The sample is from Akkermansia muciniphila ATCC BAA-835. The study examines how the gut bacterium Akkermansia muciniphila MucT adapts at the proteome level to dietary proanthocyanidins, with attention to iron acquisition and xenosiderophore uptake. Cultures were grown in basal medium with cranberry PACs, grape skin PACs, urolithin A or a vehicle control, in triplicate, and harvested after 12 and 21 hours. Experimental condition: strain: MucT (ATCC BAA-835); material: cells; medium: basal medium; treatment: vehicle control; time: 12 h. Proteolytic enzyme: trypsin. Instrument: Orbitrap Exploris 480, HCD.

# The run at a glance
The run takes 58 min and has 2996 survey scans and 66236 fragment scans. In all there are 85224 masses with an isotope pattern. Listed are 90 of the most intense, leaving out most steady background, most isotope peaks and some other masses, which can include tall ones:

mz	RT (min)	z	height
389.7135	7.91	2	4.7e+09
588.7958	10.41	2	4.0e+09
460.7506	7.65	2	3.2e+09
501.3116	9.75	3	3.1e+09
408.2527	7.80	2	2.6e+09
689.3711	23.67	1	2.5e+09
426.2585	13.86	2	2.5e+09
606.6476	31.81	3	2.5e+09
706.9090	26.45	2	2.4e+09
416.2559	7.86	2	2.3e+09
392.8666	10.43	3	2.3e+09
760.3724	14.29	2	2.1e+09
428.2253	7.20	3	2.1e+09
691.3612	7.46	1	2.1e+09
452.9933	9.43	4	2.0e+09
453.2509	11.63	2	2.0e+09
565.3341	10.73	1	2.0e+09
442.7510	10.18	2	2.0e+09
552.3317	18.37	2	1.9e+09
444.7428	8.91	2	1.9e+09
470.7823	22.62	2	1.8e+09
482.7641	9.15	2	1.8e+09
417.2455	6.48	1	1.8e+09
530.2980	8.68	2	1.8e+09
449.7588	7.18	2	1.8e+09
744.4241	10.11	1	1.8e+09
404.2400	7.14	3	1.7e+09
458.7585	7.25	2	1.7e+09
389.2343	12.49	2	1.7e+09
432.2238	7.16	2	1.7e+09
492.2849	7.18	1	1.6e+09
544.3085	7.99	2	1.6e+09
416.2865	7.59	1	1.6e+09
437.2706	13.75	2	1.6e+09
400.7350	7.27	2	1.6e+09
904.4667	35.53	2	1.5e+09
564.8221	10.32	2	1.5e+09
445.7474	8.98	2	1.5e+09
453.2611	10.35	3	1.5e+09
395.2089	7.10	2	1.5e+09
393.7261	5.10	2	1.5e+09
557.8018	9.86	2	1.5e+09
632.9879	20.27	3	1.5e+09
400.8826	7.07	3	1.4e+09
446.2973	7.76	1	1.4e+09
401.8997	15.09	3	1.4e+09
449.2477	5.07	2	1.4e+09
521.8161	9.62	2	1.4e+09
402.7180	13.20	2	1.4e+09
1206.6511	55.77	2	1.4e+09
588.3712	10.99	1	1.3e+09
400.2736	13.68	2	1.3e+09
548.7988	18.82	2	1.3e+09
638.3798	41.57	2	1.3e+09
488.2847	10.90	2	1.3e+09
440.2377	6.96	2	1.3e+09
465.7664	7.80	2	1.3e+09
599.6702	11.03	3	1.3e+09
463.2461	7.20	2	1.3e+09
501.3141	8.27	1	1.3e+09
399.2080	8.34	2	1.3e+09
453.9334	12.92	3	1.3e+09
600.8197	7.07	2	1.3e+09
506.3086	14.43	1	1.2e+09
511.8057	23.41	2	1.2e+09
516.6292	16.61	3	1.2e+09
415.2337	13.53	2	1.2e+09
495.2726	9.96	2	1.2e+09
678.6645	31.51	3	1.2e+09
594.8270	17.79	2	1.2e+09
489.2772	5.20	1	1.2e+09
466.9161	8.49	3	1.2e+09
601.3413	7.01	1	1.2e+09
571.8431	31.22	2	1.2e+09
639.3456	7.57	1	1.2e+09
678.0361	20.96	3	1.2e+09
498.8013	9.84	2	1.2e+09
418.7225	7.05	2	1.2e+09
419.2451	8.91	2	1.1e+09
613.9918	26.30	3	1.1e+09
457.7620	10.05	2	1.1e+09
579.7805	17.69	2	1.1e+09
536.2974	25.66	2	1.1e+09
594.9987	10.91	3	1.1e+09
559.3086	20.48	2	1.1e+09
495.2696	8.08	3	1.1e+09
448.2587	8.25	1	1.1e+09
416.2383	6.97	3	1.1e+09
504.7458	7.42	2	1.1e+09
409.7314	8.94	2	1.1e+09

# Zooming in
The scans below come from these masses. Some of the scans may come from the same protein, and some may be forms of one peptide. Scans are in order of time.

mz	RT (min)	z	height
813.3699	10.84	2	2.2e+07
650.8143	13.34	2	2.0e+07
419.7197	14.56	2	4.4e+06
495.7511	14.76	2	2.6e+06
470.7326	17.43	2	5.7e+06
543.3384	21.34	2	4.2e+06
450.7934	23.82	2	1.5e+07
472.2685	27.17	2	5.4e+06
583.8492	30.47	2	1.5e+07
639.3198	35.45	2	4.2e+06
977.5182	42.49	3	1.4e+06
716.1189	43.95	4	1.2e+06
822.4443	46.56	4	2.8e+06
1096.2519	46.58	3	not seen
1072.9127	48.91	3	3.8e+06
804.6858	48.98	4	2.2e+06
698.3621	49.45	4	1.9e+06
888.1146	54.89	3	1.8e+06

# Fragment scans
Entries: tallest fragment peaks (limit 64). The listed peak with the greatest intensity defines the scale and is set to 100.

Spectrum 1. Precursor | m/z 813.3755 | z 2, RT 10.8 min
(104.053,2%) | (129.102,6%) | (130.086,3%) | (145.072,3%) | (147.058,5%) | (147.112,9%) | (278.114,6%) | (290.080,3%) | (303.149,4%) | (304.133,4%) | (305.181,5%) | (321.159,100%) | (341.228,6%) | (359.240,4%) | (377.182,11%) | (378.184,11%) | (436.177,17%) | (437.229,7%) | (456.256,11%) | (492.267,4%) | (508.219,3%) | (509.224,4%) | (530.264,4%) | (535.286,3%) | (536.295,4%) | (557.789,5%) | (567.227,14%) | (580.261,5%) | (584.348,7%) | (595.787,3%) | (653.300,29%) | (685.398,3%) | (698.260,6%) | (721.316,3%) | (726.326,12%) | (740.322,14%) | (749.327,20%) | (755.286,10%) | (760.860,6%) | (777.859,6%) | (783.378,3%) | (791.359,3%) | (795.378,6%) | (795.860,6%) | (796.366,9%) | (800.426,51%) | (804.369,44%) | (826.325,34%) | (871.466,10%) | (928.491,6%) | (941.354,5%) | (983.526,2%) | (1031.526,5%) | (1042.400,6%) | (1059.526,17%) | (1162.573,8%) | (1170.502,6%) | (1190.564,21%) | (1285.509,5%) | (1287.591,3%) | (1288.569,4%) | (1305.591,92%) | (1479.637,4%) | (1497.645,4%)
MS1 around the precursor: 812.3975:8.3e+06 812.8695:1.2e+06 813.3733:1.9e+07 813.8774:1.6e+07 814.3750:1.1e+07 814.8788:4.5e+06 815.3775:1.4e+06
Annotation: no ion series assigned
Top candidate: no confident match

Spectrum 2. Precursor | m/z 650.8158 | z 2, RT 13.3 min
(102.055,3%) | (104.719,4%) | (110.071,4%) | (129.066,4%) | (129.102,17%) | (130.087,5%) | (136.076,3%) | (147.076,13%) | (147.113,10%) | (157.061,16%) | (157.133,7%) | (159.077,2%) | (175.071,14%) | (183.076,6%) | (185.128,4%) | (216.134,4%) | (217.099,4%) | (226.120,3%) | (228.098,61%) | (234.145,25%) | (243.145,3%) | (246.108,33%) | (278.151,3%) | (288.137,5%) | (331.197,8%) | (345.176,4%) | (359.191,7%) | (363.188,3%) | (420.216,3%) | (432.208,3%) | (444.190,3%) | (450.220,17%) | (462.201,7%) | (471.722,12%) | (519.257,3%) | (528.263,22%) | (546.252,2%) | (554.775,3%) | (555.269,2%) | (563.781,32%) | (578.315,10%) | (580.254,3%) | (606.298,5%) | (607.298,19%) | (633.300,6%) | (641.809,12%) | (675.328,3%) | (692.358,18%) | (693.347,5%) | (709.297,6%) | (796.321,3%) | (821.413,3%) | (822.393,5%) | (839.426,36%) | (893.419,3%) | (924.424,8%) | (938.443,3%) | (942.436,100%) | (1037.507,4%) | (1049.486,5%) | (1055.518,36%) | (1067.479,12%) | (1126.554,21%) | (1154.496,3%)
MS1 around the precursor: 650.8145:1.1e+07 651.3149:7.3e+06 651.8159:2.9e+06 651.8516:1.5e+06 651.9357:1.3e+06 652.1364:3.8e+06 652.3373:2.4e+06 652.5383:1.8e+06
Annotation:
m/z 147.113: y1
m/z 234.145: y2
m/z 363.188: y3
m/z 450.220: y4
m/z 578.315: y5
m/z 692.358: y6
m/z 839.426: y7
m/z 420.216: y7(2+)
m/z 942.436: y8
m/z 471.722: y8(2+)
m/z 1055.518: y9
m/z 528.263: y9(2+)
m/z 1126.554: y10
m/z 563.781: y10(2+)
m/z 607.298: y11(2+)
m/z 175.071: b2
m/z 246.108: b3
m/z 359.191: b4
m/z 462.201: b5
m/z 938.443: b9
m/z 1067.479: b10
m/z 129.102: y1-H2O
m/z 130.087: y1-NH3
m/z 216.134: y2-H2O
m/z 345.176: y3-H2O
m/z 432.208: y4-H2O
m/z 675.328: y6-NH3
m/z 821.413: y7-H2O
m/z 822.393: y7-NH3
m/z 924.424: y8-H2O
m/z 1037.507: y9-H2O
m/z 519.257: y9-H2O(2+)
m/z 554.775: y10-H2O(2+)
m/z 555.269: y10-NH3(2+)
m/z 157.061: b2-H2O
m/z 228.098: b3-H2O
m/z 444.190: b5-H2O
m/z 147.076: a2
m/z 331.197: a4
m/z 641.809: prec-H2O(2+)
m/z 157.133: int AL-CO
m/z 159.077: int SA
m/z 185.128: int AL
m/z 217.099: int LC
m/z 243.145: int NK
m/z 288.137: int ALC
m/z 102.055: E immonium
Top candidate: SSALCFNKSESK
How sure: 99%
Not ruled out: none
Source protein: D-alanine--D-alanine ligase (ddl, B2UPW3)

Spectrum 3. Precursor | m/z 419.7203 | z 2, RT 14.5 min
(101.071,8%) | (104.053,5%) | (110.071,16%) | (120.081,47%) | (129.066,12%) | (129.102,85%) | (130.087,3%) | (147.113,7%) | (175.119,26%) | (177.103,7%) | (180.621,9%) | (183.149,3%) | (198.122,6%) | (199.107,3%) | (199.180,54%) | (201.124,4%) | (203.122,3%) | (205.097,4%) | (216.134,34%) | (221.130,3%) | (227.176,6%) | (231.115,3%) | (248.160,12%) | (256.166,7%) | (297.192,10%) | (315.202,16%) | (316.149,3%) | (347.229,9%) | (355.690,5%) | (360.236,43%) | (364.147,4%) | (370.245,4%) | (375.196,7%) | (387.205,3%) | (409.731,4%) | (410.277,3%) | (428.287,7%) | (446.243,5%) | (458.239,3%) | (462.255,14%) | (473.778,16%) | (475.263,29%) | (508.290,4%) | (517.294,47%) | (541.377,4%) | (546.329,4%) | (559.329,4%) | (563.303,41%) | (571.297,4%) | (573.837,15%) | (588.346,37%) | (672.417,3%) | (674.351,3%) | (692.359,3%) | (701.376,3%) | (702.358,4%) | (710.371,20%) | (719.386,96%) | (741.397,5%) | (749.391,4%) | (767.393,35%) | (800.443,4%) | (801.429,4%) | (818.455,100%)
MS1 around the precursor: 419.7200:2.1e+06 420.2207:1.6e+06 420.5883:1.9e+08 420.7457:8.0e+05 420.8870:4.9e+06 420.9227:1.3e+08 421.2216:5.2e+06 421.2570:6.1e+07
Annotation:
m/z 147.113: y1
m/z 248.160: y2
m/z 347.229: y3
m/z 462.255: y4
m/z 563.303: y5
m/z 710.371: y6
m/z 355.690: y6(2+)
m/z 767.393: y7
m/z 129.066: b2
m/z 129.102: y1-H2O
m/z 130.087: y1-NH3
m/z 692.359: y6-H2O
m/z 375.196: y7-H2O(2+)
m/z 101.071: a2
m/z 316.149: int TDV
m/z 364.147: int FTD
m/z 120.081: F immonium
Top candidate: AGFTDVTK
How sure: 99%
Not ruled out: none
Source protein: D-alanine--D-alanine ligase (ddl, B2UPW3)
Further peaks fit a co-eluting peptide: LISKVMLDGKR (3+), giving y1 175.119, b2 227.176, y3 360.236, y4 475.263, y5 588.346, y6 719.386, y7 818.455

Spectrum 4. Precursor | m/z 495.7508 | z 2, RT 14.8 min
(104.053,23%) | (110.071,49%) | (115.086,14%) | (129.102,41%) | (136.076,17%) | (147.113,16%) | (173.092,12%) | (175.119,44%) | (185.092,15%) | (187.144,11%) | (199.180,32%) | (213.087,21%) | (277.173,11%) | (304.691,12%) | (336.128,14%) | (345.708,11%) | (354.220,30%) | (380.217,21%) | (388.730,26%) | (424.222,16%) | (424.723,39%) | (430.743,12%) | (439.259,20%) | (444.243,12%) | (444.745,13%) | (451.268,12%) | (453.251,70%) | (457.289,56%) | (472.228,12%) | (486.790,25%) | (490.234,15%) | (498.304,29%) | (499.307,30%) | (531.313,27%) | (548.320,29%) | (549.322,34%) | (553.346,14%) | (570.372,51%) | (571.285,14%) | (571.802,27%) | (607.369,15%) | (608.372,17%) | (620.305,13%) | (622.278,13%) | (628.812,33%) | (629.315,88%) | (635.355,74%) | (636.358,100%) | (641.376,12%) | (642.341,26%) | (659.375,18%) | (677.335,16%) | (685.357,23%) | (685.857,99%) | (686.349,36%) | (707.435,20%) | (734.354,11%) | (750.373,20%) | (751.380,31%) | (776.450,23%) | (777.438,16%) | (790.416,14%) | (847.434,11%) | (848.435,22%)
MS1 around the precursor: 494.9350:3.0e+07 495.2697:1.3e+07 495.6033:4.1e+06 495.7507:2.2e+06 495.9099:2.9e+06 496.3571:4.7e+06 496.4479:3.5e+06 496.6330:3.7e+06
Annotation:
m/z 147.113: y1
m/z 531.313: y5
m/z 659.375: y6
m/z 790.416: y7
m/z 129.102: y1-H2O
m/z 642.341: y6-NH3
m/z 173.092: a2
m/z 104.053: M immonium
Top candidate: EAMQALAEK
How sure: 90%
Not ruled out: none
Source protein: Peptidase C51 domain-containing protein (Amuc_0614, B2UPH4)
Further peaks fit a co-eluting peptide: LIDRHPDSPLYR (3+), giving y1 175.119, y3 451.268, b4 498.304, y4 548.320, y5 635.355, y6 750.373, y7 847.434

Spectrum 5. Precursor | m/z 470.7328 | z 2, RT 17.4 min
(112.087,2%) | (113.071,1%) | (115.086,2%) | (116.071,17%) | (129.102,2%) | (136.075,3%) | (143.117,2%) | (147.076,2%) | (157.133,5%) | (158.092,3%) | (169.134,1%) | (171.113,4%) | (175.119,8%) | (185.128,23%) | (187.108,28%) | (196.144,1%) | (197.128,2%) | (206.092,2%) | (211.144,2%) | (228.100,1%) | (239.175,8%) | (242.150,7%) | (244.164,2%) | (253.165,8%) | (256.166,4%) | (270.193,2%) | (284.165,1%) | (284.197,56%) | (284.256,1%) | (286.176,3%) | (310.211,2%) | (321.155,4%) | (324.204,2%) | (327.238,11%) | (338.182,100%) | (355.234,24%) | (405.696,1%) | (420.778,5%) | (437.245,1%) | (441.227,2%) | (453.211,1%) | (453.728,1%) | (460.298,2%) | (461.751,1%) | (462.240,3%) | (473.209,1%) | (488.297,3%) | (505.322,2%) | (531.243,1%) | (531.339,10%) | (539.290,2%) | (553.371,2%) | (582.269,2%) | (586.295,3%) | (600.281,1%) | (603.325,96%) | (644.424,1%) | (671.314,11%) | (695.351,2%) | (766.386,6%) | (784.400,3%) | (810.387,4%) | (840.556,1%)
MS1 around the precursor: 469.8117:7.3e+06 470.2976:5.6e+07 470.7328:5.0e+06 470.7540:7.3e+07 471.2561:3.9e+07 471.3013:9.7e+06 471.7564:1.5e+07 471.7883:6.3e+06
Annotation:
m/z 582.269: y4
m/z 695.351: y5
m/z 766.386: y6
m/z 129.102: y1-H2O
m/z 228.100: b3-H2O
m/z 147.076: a2
Top candidate: SSALC(pam)FNK
How sure: 30%
Not ruled out: none of these, probability 70%
Source protein: D-alanine--D-alanine ligase (ddl, B2UPW3), if the peptide is right

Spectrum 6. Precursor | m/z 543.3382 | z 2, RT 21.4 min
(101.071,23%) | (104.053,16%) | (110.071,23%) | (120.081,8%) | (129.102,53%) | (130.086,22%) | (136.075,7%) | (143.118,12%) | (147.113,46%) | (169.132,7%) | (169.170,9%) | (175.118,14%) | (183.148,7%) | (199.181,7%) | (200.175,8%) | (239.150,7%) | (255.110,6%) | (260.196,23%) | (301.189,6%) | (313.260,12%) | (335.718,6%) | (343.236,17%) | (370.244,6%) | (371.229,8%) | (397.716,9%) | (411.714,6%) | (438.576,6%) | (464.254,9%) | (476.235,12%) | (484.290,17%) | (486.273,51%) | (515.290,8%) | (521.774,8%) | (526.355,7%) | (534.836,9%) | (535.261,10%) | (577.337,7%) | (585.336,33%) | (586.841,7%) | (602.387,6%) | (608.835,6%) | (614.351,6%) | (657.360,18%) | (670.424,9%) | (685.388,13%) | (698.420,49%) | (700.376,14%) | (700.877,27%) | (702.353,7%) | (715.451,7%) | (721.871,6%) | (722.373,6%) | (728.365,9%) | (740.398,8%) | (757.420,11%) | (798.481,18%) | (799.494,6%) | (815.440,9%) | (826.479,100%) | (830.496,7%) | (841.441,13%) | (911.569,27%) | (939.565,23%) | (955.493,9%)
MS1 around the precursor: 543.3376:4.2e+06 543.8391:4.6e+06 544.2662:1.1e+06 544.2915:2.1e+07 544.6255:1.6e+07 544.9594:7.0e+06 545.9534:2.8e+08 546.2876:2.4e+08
Annotation:
m/z 147.113: y1
m/z 260.196: y2
m/z 602.387: y5
m/z 830.496: y7
m/z 484.290: b4
m/z 585.336: b5
m/z 698.420: b6
m/z 826.479: b7
m/z 939.565: b8
m/z 129.102: y1-H2O
m/z 130.086: y1-NH3
m/z 370.244: y3-H2O
m/z 371.229: y3-NH3
m/z 239.150: b2-NH3
m/z 670.424: a6
m/z 798.481: a7
m/z 911.569: a8
m/z 101.071: Q immonium
Top candidate: VRIDTIQIK
How sure: 80%
Not ruled out: VRLDTIQIK, probability 20%
These differ only by I and L, which have the same mass.
Source protein: Thymidylate synthase (Amuc_0494, B2UNW2)

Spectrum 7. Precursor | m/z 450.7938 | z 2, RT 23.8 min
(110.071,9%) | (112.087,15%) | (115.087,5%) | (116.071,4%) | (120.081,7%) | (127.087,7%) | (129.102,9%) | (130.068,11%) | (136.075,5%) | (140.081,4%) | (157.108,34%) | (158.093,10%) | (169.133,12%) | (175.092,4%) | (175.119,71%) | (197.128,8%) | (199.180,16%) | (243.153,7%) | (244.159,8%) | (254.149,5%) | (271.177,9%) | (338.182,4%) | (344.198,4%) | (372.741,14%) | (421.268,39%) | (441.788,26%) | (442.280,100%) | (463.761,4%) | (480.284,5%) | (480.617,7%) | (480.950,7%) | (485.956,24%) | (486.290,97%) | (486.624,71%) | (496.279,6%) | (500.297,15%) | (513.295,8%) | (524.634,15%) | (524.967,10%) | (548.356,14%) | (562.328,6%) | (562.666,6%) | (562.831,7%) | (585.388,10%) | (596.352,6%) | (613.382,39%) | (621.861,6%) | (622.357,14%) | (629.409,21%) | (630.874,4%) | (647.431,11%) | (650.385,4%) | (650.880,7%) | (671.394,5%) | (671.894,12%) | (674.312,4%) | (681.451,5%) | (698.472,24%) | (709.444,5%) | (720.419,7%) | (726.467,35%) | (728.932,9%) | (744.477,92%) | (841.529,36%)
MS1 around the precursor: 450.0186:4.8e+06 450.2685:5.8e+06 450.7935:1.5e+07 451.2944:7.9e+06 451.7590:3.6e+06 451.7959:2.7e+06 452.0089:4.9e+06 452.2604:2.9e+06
Annotation:
m/z 175.119: y1
m/z 548.356: y4
m/z 744.477: y6
m/z 372.741: y6(2+)
m/z 500.297: b4
m/z 613.382: b5
m/z 726.467: b6
m/z 157.108: y1-H2O
m/z 158.093: y1-NH3
m/z 271.177: y2-NH3
m/z 596.352: b5-NH3
m/z 709.444: b6-NH3
m/z 585.388: a5
m/z 698.472: a6
m/z 441.788: prec-H2O(2+)
m/z 442.280: prec-NH3(2+)
m/z 169.133: int PV-CO
m/z 197.128: int PV
m/z 344.198: int PVF
m/z 112.087: R-NH3 immonium
m/z 120.081: F immonium
Top candidate: RPVFLLR
How sure: 99%
Not ruled out: none
Source protein: Peptidase C51 domain-containing protein (Amuc_0614, B2UPH4)

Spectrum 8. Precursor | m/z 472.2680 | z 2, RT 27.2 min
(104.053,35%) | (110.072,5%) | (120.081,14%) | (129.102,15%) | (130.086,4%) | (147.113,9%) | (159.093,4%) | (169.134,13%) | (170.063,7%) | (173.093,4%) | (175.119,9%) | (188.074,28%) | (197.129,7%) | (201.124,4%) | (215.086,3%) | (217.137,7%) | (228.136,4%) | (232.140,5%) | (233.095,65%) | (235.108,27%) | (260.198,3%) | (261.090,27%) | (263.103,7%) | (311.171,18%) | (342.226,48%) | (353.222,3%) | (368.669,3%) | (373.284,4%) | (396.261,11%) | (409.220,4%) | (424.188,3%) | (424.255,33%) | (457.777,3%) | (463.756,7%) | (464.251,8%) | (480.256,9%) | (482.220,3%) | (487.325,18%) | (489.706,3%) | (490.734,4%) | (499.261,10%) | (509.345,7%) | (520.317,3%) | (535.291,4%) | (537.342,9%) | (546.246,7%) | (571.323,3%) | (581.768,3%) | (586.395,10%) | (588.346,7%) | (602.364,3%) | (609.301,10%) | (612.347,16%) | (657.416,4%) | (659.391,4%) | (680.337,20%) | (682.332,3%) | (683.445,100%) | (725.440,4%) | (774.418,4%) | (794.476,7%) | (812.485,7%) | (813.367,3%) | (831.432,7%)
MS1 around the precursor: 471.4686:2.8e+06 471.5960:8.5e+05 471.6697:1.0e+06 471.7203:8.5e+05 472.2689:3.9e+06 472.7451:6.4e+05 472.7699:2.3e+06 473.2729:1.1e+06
Annotation:
m/z 147.113: y1
m/z 260.198: y2
m/z 373.284: y3
m/z 487.325: y4
m/z 586.395: y5
m/z 683.445: y6
m/z 342.226: y6(2+)
m/z 812.485: y7
m/z 261.090: b2
m/z 129.102: y1-H2O
m/z 130.086: y1-NH3
m/z 794.476: y7-H2O
m/z 233.095: a2
m/z 463.756: prec-NH3(2+)
m/z 169.134: int PV-CO
m/z 197.129: int PV
m/z 228.136: int NL
m/z 311.171: int PVN
m/z 424.255: int PVNL
m/z 537.342: int PVNLL
m/z 104.053: M immonium
Top candidate: MEPVNLLK
How sure: 99%
Not ruled out: none
Source protein: Thymidylate synthase (Amuc_0494, B2UNW2)

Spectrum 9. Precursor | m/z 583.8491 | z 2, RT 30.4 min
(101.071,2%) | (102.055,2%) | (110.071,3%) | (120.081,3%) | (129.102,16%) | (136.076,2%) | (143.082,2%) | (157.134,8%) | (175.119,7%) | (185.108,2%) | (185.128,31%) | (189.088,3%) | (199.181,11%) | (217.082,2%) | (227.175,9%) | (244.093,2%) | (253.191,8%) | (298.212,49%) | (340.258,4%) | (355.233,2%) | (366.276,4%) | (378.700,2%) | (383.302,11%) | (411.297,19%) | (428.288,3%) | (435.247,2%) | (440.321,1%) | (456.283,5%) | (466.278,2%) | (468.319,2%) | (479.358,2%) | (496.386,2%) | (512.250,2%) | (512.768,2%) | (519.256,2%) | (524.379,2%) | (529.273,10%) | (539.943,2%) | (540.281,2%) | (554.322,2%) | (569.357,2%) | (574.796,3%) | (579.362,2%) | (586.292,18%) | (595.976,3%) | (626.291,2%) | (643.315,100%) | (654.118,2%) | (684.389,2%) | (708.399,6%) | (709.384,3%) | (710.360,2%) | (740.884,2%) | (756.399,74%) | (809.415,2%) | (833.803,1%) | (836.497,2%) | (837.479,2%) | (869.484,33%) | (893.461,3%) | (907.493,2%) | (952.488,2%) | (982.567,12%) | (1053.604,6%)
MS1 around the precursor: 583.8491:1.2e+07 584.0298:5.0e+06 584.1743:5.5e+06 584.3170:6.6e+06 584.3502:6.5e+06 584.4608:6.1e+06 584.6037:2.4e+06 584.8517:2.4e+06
Annotation:
m/z 175.119: y1
m/z 529.273: y5
m/z 586.292: y6
m/z 643.315: y7
m/z 756.399: y8
m/z 378.700: y8(2+)
m/z 869.484: y9
m/z 435.247: y9(2+)
m/z 982.567: y10
m/z 1053.604: y11
m/z 185.128: b2
m/z 298.212: b3
m/z 411.297: b4
m/z 524.379: b5
m/z 512.250: y5-NH3
m/z 626.291: y7-NH3
m/z 157.134: a2
m/z 383.302: a4
m/z 496.386: a5
m/z 199.181: int LL-CO
m/z 227.175: int LL
m/z 340.258: int LLL
m/z 102.055: E immonium
Top candidate: IALLLGGPGAER
How sure: 99%
Not ruled out: none
Source protein: D-alanine--D-alanine ligase (ddl, B2UPW3)

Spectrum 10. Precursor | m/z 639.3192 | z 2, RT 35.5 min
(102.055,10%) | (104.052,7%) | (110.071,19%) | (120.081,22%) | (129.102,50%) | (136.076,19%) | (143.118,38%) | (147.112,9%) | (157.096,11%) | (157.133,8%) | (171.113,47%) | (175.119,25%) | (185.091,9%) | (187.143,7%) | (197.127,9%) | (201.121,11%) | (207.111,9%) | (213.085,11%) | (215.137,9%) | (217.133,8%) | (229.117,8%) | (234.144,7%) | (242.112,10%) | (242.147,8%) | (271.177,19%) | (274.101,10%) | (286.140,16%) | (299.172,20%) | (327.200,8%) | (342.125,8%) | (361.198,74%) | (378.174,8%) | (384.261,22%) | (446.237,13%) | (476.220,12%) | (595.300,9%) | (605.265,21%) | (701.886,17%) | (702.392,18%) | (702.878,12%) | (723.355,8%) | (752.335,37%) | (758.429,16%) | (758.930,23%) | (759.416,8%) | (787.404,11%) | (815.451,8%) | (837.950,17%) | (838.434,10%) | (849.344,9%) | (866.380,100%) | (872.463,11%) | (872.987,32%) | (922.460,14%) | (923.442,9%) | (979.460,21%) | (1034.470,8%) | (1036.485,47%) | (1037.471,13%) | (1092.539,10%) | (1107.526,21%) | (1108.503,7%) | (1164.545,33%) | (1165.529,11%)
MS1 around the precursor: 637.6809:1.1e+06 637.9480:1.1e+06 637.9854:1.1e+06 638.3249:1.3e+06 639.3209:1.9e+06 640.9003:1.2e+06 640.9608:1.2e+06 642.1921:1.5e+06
Annotation:
m/z 175.119: y1
m/z 361.198: y2
m/z 476.220: y3
m/z 605.265: y4
m/z 752.335: y5
m/z 866.380: y6
m/z 979.460: y7
m/z 1036.485: y8
m/z 1107.526: y9
m/z 1164.545: y10
m/z 171.113: b2
m/z 242.147: b3
m/z 299.172: b4
m/z 849.344: y6-NH3
m/z 143.118: a2
m/z 271.177: a4
m/z 102.055: E immonium
m/z 120.081: F immonium
Top candidate: LGAGINFEDWR
How sure: 99%
Not ruled out: none
Source protein: Peptidase C51 domain-containing protein (Amuc_0614, B2UPH4)

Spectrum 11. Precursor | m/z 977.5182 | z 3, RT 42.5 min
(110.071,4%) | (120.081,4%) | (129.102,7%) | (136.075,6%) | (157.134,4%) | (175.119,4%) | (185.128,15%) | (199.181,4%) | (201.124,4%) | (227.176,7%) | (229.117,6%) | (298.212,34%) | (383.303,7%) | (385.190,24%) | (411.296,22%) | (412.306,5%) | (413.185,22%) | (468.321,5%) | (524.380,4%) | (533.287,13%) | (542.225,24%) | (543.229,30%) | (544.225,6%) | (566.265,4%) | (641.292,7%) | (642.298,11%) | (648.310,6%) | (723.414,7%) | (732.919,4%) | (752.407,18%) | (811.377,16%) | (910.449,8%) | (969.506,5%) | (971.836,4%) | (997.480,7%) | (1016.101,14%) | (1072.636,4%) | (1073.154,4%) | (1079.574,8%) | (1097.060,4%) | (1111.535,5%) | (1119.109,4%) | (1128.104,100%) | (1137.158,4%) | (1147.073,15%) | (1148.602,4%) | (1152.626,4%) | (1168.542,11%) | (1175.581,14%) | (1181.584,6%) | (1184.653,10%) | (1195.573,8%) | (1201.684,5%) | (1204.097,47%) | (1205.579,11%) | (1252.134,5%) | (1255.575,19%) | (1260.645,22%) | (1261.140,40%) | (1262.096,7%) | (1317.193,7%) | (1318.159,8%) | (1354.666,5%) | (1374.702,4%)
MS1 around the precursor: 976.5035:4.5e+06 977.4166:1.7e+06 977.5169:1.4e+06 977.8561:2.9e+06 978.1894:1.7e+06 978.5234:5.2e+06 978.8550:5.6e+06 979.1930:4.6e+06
Against scan 9, this peptide measures about 1763.85 Da heavier. Recurring here: that scan's b2, b3, b4, b5 and y1. Moved by the same mass, divided by the ion's charge: scan 9's y8(2+) to 1260.645 (y24(2+) here), y9(2+) to 1317.193 (y25(2+) here).
Annotation:
m/z 175.119: y1
m/z 533.287: y4
m/z 648.310: y5
m/z 811.377: y6
m/z 910.449: y7
m/z 997.480: y8
m/z 1111.535: y9
m/z 1168.542: y10
m/z 1255.575: y11
m/z 1354.666: y12
m/z 1147.073: y21(2+)
m/z 1175.581: y22(2+)
m/z 1204.097: y23(2+)
m/z 1260.645: y24(2+)
m/z 1317.193: y25(2+)
m/z 185.128: b2
m/z 298.212: b3
m/z 411.296: b4
m/z 524.380: b5
m/z 1195.573: y23-NH3(2+)
m/z 1252.134: y24-NH3(2+)
m/z 723.414: b15-H2O(2+)
m/z 157.134: a2
m/z 383.303: a4
m/z 971.836: prec-NH3(3+)
m/z 199.181: int LL-CO
m/z 201.124: int SL
m/z 227.176: int LL
m/z 229.117: int EV
m/z 136.075: Y immonium
m/z 1261.140: y24(2+) M+1
Top candidate: IALLLGGPGAEREVSLVSGNSVYDALC(pam)R
How sure: 70%
Not ruled out: none of these, probability 30%
Source protein: D-alanine--D-alanine ligase (ddl, B2UPW3), if the peptide is right

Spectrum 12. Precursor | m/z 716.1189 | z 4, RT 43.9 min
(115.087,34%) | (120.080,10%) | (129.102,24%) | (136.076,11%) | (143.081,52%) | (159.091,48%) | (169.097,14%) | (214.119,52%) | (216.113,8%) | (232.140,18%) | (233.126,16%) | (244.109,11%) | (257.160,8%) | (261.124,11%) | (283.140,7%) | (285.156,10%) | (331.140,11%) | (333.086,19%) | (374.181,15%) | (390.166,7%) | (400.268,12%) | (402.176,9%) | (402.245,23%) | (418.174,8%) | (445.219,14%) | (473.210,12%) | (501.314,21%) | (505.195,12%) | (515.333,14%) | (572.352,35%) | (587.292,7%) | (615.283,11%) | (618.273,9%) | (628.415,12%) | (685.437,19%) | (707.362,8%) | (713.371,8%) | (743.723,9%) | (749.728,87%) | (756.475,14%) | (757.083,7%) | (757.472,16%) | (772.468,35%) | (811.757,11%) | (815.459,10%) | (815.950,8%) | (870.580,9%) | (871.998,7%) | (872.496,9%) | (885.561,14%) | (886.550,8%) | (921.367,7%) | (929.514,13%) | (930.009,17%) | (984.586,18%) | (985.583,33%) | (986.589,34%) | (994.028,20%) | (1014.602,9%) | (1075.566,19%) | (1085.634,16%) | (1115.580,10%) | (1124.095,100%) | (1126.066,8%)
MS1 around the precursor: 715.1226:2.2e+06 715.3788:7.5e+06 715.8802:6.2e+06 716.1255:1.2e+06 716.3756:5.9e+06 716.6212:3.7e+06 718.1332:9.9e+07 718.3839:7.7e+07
Annotation:
m/z 400.268: y3
m/z 501.314: y4
m/z 572.352: y5
m/z 685.437: y6
m/z 772.468: y7
m/z 885.561: y8
m/z 1014.602: y9
m/z 1085.634: y10
m/z 815.459: y14(2+)
m/z 871.998: y15(2+)
m/z 929.514: y16(2+)
m/z 994.028: y17(2+)
m/z 1075.566: y18(2+)
m/z 1124.095: y19(2+)
m/z 749.728: y19(3+)
m/z 811.757: y20(3+)
m/z 143.081: b2
m/z 214.119: b3
m/z 285.156: b4
m/z 615.283: b7
m/z 129.102: y1-H2O
m/z 1115.580: y19-NH3(2+)
m/z 115.087: a2
m/z 257.160: a4
m/z 587.292: a7
m/z 216.113: int GW-CO
m/z 244.109: int GW
m/z 261.124: int PY
m/z 331.140: int SGW
m/z 390.166: int PYE
m/z 402.176: int ASGW
m/z 505.195: int PYED
m/z 136.076: Y immonium
m/z 159.091: W immonium
m/z 872.496: y15(2+) M+1
m/z 930.009: y16(2+) M+1
Top candidate: AAAASGWPYEDLC(pam)EKIAELSLATPRK
How sure: 70%
Not ruled out: none of these, probability 30%
Source protein: D-alanine--D-alanine ligase (ddl, B2UPW3), if the peptide is right

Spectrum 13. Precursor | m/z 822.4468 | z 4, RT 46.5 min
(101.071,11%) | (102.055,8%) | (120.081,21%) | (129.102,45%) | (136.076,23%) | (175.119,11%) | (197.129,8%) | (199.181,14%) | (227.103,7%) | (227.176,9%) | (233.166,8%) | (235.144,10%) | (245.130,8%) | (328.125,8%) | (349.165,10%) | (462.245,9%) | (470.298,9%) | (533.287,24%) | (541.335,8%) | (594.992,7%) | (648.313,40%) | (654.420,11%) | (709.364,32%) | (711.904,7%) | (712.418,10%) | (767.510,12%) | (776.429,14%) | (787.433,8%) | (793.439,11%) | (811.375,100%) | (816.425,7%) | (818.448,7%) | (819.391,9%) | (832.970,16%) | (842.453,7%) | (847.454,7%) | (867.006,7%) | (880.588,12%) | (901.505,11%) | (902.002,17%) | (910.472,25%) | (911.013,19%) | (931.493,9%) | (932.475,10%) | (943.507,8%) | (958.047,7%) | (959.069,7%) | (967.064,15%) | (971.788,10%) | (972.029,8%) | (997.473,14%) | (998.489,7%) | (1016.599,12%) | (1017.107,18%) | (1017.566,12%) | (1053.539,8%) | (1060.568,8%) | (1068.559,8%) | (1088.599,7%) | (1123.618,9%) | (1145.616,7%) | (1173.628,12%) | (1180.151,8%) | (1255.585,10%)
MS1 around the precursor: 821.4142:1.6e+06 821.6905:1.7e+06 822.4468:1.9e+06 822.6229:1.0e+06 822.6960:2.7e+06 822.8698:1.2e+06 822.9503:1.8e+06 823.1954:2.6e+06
Annotation:
m/z 175.119: y1
m/z 349.165: y2
m/z 462.245: y3
m/z 533.287: y4
m/z 648.313: y5
m/z 811.375: y6
m/z 997.473: y8
m/z 1255.585: y11
m/z 470.298: b4
m/z 541.335: b5
m/z 654.420: b6
m/z 767.510: b7
m/z 880.588: b8
m/z 867.006: b17(2+)
m/z 967.064: b19(2+)
m/z 1016.599: b20(2+)
m/z 901.505: b18-H2O(2+)
m/z 902.002: b18-NH3(2+)
m/z 958.047: b19-H2O(2+)
m/z 1180.151: b24-H2O(2+)
m/z 199.181: int LL-CO
m/z 227.176: int LL
m/z 102.055: E immonium
m/z 136.076: Y immonium
m/z 1017.107: b20(2+) M+1
Top candidate: DLKIALLLGGPGAEREVSLVSGNSVYDALC(pam)R
How sure: 90%
Not ruled out: none
Source protein: D-alanine--D-alanine ligase (ddl, B2UPW3)

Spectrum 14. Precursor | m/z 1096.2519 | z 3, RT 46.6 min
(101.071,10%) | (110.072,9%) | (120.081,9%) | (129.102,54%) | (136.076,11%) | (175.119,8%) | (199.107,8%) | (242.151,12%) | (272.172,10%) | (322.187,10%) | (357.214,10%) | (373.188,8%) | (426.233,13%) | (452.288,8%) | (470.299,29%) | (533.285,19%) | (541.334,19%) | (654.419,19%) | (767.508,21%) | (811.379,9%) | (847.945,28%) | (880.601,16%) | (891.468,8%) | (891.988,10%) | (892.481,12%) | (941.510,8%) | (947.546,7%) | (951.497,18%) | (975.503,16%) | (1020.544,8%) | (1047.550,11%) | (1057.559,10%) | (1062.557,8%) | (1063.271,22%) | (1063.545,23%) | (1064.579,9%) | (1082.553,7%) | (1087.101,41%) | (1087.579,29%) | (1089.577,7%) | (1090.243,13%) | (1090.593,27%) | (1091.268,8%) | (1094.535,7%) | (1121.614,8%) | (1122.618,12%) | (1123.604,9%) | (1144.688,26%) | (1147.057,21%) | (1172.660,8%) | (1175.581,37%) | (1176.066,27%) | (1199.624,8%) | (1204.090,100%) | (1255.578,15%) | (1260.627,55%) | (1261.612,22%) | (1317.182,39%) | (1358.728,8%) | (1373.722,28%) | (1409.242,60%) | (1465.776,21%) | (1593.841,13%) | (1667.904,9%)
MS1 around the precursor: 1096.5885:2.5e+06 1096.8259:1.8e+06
Annotation:
m/z 175.119: y1
m/z 533.285: y4
m/z 811.379: y6
m/z 1255.578: y11
m/z 1147.057: y21(2+)
m/z 1175.581: y22(2+)
m/z 1204.090: y23(2+)
m/z 1260.627: y24(2+)
m/z 1317.182: y25(2+)
m/z 1373.722: y26(2+)
m/z 1409.242: y27(2+)
m/z 1465.776: y28(2+)
m/z 357.214: b3
m/z 470.299: b4
m/z 541.334: b5
m/z 654.419: b6
m/z 767.508: b7
m/z 880.601: b8
m/z 452.288: b4-H2O
m/z 1090.243: prec-H2O(3+)
m/z 1090.593: prec-NH3(3+)
m/z 136.076: Y immonium
Top candidate: DLKIALLLGGPGAEREVSLVSGNSVYDALC(pam)R
How sure: 40%
Not ruled out: none of these, probability 60%
Source protein: D-alanine--D-alanine ligase (ddl, B2UPW3), if the peptide is right

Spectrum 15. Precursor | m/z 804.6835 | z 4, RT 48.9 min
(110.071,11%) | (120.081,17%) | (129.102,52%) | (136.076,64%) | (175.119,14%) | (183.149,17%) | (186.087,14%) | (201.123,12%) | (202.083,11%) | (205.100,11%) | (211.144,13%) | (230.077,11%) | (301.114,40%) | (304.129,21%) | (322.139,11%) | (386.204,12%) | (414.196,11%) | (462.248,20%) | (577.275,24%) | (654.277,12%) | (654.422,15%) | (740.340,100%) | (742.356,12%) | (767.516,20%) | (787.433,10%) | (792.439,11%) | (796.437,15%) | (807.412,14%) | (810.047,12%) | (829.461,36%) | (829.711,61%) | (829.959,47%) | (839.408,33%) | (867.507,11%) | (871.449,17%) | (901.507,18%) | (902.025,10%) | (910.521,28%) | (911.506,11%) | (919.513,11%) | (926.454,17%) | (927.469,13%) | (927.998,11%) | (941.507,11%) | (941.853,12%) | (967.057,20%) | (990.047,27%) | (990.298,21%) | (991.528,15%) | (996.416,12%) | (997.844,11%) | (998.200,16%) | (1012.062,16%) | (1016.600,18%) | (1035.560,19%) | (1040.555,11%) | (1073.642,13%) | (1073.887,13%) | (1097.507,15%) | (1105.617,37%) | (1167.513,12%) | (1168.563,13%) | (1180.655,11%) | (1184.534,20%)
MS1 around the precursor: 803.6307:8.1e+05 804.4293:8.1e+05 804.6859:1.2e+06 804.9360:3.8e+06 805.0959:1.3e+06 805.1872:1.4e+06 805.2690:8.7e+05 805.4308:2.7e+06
Against scan 13, this peptide measures about 71.05 Da lighter. Recurring here: that scan's b6, b7, b19(2+), b20(2+) and y1. Shifted by that mass: scan 13's y11 to 1184.534.
Annotation:
m/z 175.119: y1
m/z 462.248: y4
m/z 577.275: y5
m/z 740.340: y6
m/z 839.408: y7
m/z 926.454: y8
m/z 1097.507: y10
m/z 1184.534: y11
m/z 742.356: y14(2+)
m/z 1168.563: y23(2+)
m/z 654.422: b6
m/z 767.516: b7
m/z 910.521: b18(2+)
m/z 967.057: b19(2+)
m/z 1016.600: b20(2+)
m/z 1167.513: y11-NH3
m/z 901.507: b18-H2O(2+)
m/z 1180.655: b24-NH3(2+)
m/z 201.123: a2
m/z 136.076: Y immonium
Top candidate: DLKIALLLGGPGAEREVSLVSGNSVYDALCR
How sure: 90%
Not ruled out: none
Source protein: D-alanine--D-alanine ligase (ddl, B2UPW3)

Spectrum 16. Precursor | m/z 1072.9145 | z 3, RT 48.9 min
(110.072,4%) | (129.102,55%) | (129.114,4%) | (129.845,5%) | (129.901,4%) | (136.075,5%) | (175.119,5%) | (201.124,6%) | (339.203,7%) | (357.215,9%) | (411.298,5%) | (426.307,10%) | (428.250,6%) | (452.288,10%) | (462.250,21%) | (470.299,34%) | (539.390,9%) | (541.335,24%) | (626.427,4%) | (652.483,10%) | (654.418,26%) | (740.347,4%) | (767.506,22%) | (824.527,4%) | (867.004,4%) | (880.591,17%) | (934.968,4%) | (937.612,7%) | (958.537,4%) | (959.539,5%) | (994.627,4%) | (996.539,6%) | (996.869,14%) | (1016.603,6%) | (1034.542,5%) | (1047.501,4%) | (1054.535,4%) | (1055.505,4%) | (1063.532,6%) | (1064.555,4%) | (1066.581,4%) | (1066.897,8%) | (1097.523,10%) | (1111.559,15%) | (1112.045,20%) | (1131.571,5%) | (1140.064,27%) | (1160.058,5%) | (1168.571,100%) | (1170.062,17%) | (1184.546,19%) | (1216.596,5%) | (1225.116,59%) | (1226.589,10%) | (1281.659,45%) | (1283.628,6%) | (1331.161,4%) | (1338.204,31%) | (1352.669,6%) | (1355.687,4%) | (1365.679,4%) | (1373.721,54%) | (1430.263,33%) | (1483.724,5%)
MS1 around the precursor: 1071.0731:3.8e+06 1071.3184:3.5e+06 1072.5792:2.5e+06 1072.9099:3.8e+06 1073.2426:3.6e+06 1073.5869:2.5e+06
Annotation:
m/z 175.119: y1
m/z 462.250: y4
m/z 740.347: y6
m/z 1097.523: y10
m/z 1184.546: y11
m/z 1283.628: y12
m/z 1483.724: y14
m/z 1111.559: y21(2+)
m/z 1140.064: y22(2+)
m/z 1168.571: y23(2+)
m/z 1225.116: y24(2+)
m/z 1281.659: y25(2+)
m/z 1338.204: y26(2+)
m/z 1373.721: y27(2+)
m/z 1430.263: y28(2+)
m/z 996.539: y29(3+)
m/z 357.215: b3
m/z 470.299: b4
m/z 541.335: b5
m/z 654.418: b6
m/z 767.506: b7
m/z 880.591: b8
m/z 937.612: b9
m/z 994.627: b10
m/z 867.004: b17(2+)
m/z 1016.603: b20(2+)
m/z 1160.058: y23-NH3(2+)
m/z 1216.596: y24-NH3(2+)
m/z 339.203: b3-H2O
m/z 452.288: b4-H2O
m/z 958.537: b19-NH3(2+)
m/z 201.124: a2
m/z 626.427: a6
m/z 1066.581: prec-H2O(3+)
m/z 1066.897: prec-NH3(3+)
m/z 411.298: int IALL
m/z 426.307: int LKIA
m/z 129.114: R immonium
m/z 136.075: Y immonium
m/z 996.869: y29(3+) M+1
Top candidate: DLKIALLLGGPGAEREVSLVSGNSVYDALCR selected as M+1
How sure: 99%
Not ruled out: none
Source protein: D-alanine--D-alanine ligase (ddl, B2UPW3)

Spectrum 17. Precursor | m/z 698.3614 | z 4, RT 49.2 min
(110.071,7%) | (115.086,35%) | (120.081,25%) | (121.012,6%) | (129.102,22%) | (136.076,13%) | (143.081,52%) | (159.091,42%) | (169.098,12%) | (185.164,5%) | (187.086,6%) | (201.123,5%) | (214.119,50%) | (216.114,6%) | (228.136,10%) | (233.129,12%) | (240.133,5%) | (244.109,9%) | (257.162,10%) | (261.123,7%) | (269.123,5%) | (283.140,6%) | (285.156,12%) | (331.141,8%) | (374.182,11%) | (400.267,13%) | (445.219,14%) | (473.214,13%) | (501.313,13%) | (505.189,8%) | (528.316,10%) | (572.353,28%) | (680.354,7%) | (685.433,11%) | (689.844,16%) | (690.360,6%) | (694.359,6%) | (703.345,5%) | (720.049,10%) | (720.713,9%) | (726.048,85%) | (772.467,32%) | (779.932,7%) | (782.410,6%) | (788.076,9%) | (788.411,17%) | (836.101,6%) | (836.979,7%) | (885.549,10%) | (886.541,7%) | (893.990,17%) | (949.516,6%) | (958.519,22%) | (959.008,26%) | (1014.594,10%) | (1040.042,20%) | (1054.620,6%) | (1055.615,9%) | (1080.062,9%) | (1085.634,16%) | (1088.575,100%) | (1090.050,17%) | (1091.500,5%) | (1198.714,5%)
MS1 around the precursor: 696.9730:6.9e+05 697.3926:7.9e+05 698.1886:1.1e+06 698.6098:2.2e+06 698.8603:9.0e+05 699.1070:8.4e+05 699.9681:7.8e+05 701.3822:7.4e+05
Annotation:
m/z 400.267: y3
m/z 501.313: y4
m/z 572.353: y5
m/z 685.433: y6
m/z 772.467: y7
m/z 885.549: y8
m/z 1014.594: y9
m/z 1085.634: y10
m/z 1198.714: y11
m/z 779.932: y14(2+)
m/z 893.990: y16(2+)
m/z 958.519: y17(2+)
m/z 1040.042: y18(2+)
m/z 1088.575: y19(2+)
m/z 726.048: y19(3+)
m/z 788.076: y20(3+)
m/z 836.101: y22(3+)
m/z 143.081: b2
m/z 214.119: b3
m/z 285.156: b4
m/z 129.102: y1-H2O
m/z 949.516: y17-H2O(2+)
m/z 1080.062: y19-NH3(2+)
m/z 115.086: a2
m/z 257.162: a4
m/z 201.123: int LS
m/z 216.114: int GW-CO
m/z 233.129: int PY-CO
m/z 244.109: int GW
m/z 261.123: int PY
m/z 331.141: int SGW
m/z 505.189: int PYED
m/z 136.076: Y immonium
m/z 159.091: W immonium
m/z 788.411: y20(3+) M+1
Top candidate: AAAASGWPYEDLCEKIAELSLATPRK
How sure: 99%
Not ruled out: none
Source protein: D-alanine--D-alanine ligase (ddl, B2UPW3)

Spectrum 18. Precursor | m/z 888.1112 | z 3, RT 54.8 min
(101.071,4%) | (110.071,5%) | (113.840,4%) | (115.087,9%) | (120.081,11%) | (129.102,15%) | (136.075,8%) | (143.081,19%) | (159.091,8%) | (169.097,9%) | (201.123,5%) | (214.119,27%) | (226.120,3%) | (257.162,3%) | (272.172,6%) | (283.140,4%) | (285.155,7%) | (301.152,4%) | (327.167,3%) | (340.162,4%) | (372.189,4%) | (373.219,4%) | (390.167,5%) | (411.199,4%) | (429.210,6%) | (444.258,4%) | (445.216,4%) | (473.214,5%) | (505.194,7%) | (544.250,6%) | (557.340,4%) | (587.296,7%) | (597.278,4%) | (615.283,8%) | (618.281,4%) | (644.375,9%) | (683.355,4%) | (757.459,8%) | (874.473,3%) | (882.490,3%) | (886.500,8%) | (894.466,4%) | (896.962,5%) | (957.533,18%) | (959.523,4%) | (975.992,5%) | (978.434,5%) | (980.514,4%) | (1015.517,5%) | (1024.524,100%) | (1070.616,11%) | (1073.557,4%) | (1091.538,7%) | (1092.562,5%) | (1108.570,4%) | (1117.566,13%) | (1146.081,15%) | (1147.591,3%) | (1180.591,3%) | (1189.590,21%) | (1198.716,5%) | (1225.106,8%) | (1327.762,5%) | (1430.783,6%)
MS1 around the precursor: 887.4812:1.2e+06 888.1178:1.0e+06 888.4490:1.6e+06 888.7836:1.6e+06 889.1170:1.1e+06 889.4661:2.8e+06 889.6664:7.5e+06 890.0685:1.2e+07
Relative to scan 17, the neutral mass is about 128.10 Da lighter. Recurring here: that scan's b2, b3 and b4. Moved by the same mass: scan 17's y4 to 373.219 (y3 here), y5 to 444.258 (y4 here), y6 to 557.340 (y5 here), y7 to 644.375 (y6 here), y8 to 757.459 (y7 here).
Annotation:
m/z 272.172: y2
m/z 373.219: y3
m/z 444.258: y4
m/z 557.340: y5
m/z 644.375: y6
m/z 757.459: y7
m/z 886.500: y8
m/z 957.533: y9
m/z 1070.616: y10
m/z 1198.716: y11
m/z 1327.762: y12
m/z 1430.783: y13
m/z 894.466: y16(2+)
m/z 975.992: y17(2+)
m/z 1024.524: y18(2+)
m/z 1117.566: y19(2+)
m/z 1146.081: y20(2+)
m/z 1189.590: y21(2+)
m/z 1225.106: y22(2+)
m/z 143.081: b2
m/z 214.119: b3
m/z 285.155: b4
m/z 372.189: b5
m/z 429.210: b6
m/z 615.283: b7
m/z 1015.517: y18-H2O(2+)
m/z 1108.570: y19-H2O(2+)
m/z 1180.591: y21-H2O(2+)
m/z 411.199: b6-H2O
m/z 597.278: b7-H2O
m/z 115.087: a2
m/z 257.162: a4
m/z 587.296: a7
m/z 201.123: int LS
m/z 301.152: int AAAS
m/z 390.167: int PYE
m/z 505.194: int PYED
m/z 618.281: int PYEDL
m/z 136.075: Y immonium
m/z 159.091: W immonium
Top candidate: AAAASGWPYEDLCEKIAELSLATPR
How sure: 99%
Not ruled out: none
Source protein: D-alanine--D-alanine ligase (ddl, B2UPW3)

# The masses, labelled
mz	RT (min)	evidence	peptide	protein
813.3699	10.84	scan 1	not assigned	-
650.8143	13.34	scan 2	SSALCFNKSESK	ddl
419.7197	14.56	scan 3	AGFTDVTK	ddl
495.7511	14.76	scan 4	EAMQALAEK	Peptidase C51 domain-containing protein (B2UPH4)
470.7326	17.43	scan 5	SSALC(pam)FNK (only a guess)	ddl, if the peptide is right
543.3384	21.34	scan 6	VRIDTIQIK (I or L uncertain)	Thymidylate synthase (B2UNW2)
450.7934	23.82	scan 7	RPVFLLR	Peptidase C51 domain-containing protein (B2UPH4)
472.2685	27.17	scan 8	MEPVNLLK	Thymidylate synthase (B2UNW2)
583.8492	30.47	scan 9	IALLLGGPGAER	ddl
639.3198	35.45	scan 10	LGAGINFEDWR	Peptidase C51 domain-containing protein (B2UPH4)
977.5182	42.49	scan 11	IALLLGGPGAEREVSLVSGNSVYDALC(pam)R (uncertain)	ddl, if the peptide is right
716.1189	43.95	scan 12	AAAASGWPYEDLC(pam)EKIAELSLATPRK (uncertain)	ddl, if the peptide is right
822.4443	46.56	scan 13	DLKIALLLGGPGAEREVSLVSGNSVYDALC(pam)R	ddl
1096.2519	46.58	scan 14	DLKIALLLGGPGAEREVSLVSGNSVYDALC(pam)R (only a guess)	ddl, if the peptide is right
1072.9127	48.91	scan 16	DLKIALLLGGPGAEREVSLVSGNSVYDALCR selected as M+1	ddl
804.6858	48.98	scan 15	DLKIALLLGGPGAEREVSLVSGNSVYDALCR	ddl
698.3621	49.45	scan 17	AAAASGWPYEDLCEKIAELSLATPRK	ddl
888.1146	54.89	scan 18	AAAASGWPYEDLCEKIAELSLATPR	ddl

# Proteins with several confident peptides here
- Scans 2, 3, 9, 13, 15, 16, 17 and 18: 6 peptides of D-alanine--D-alanine ligase (ddl, B2UPW3). These scans cover residues 7-45, 94-105 and 286-311 of its 311 residues. Scans 5, 11, 12 and 14 may belong here too.
- Scans 4, 7 and 10: 3 peptides of Peptidase C51 domain-containing protein (Amuc_0614, B2UPH4). These scans cover residues 61-69, 79-85 and 154-164 of its 268 residues.
- Scans 6 and 8: 2 peptides of Thymidylate synthase (Amuc_0494, B2UNW2). These scans cover residues 1-8 and 147-155 of its 191 residues.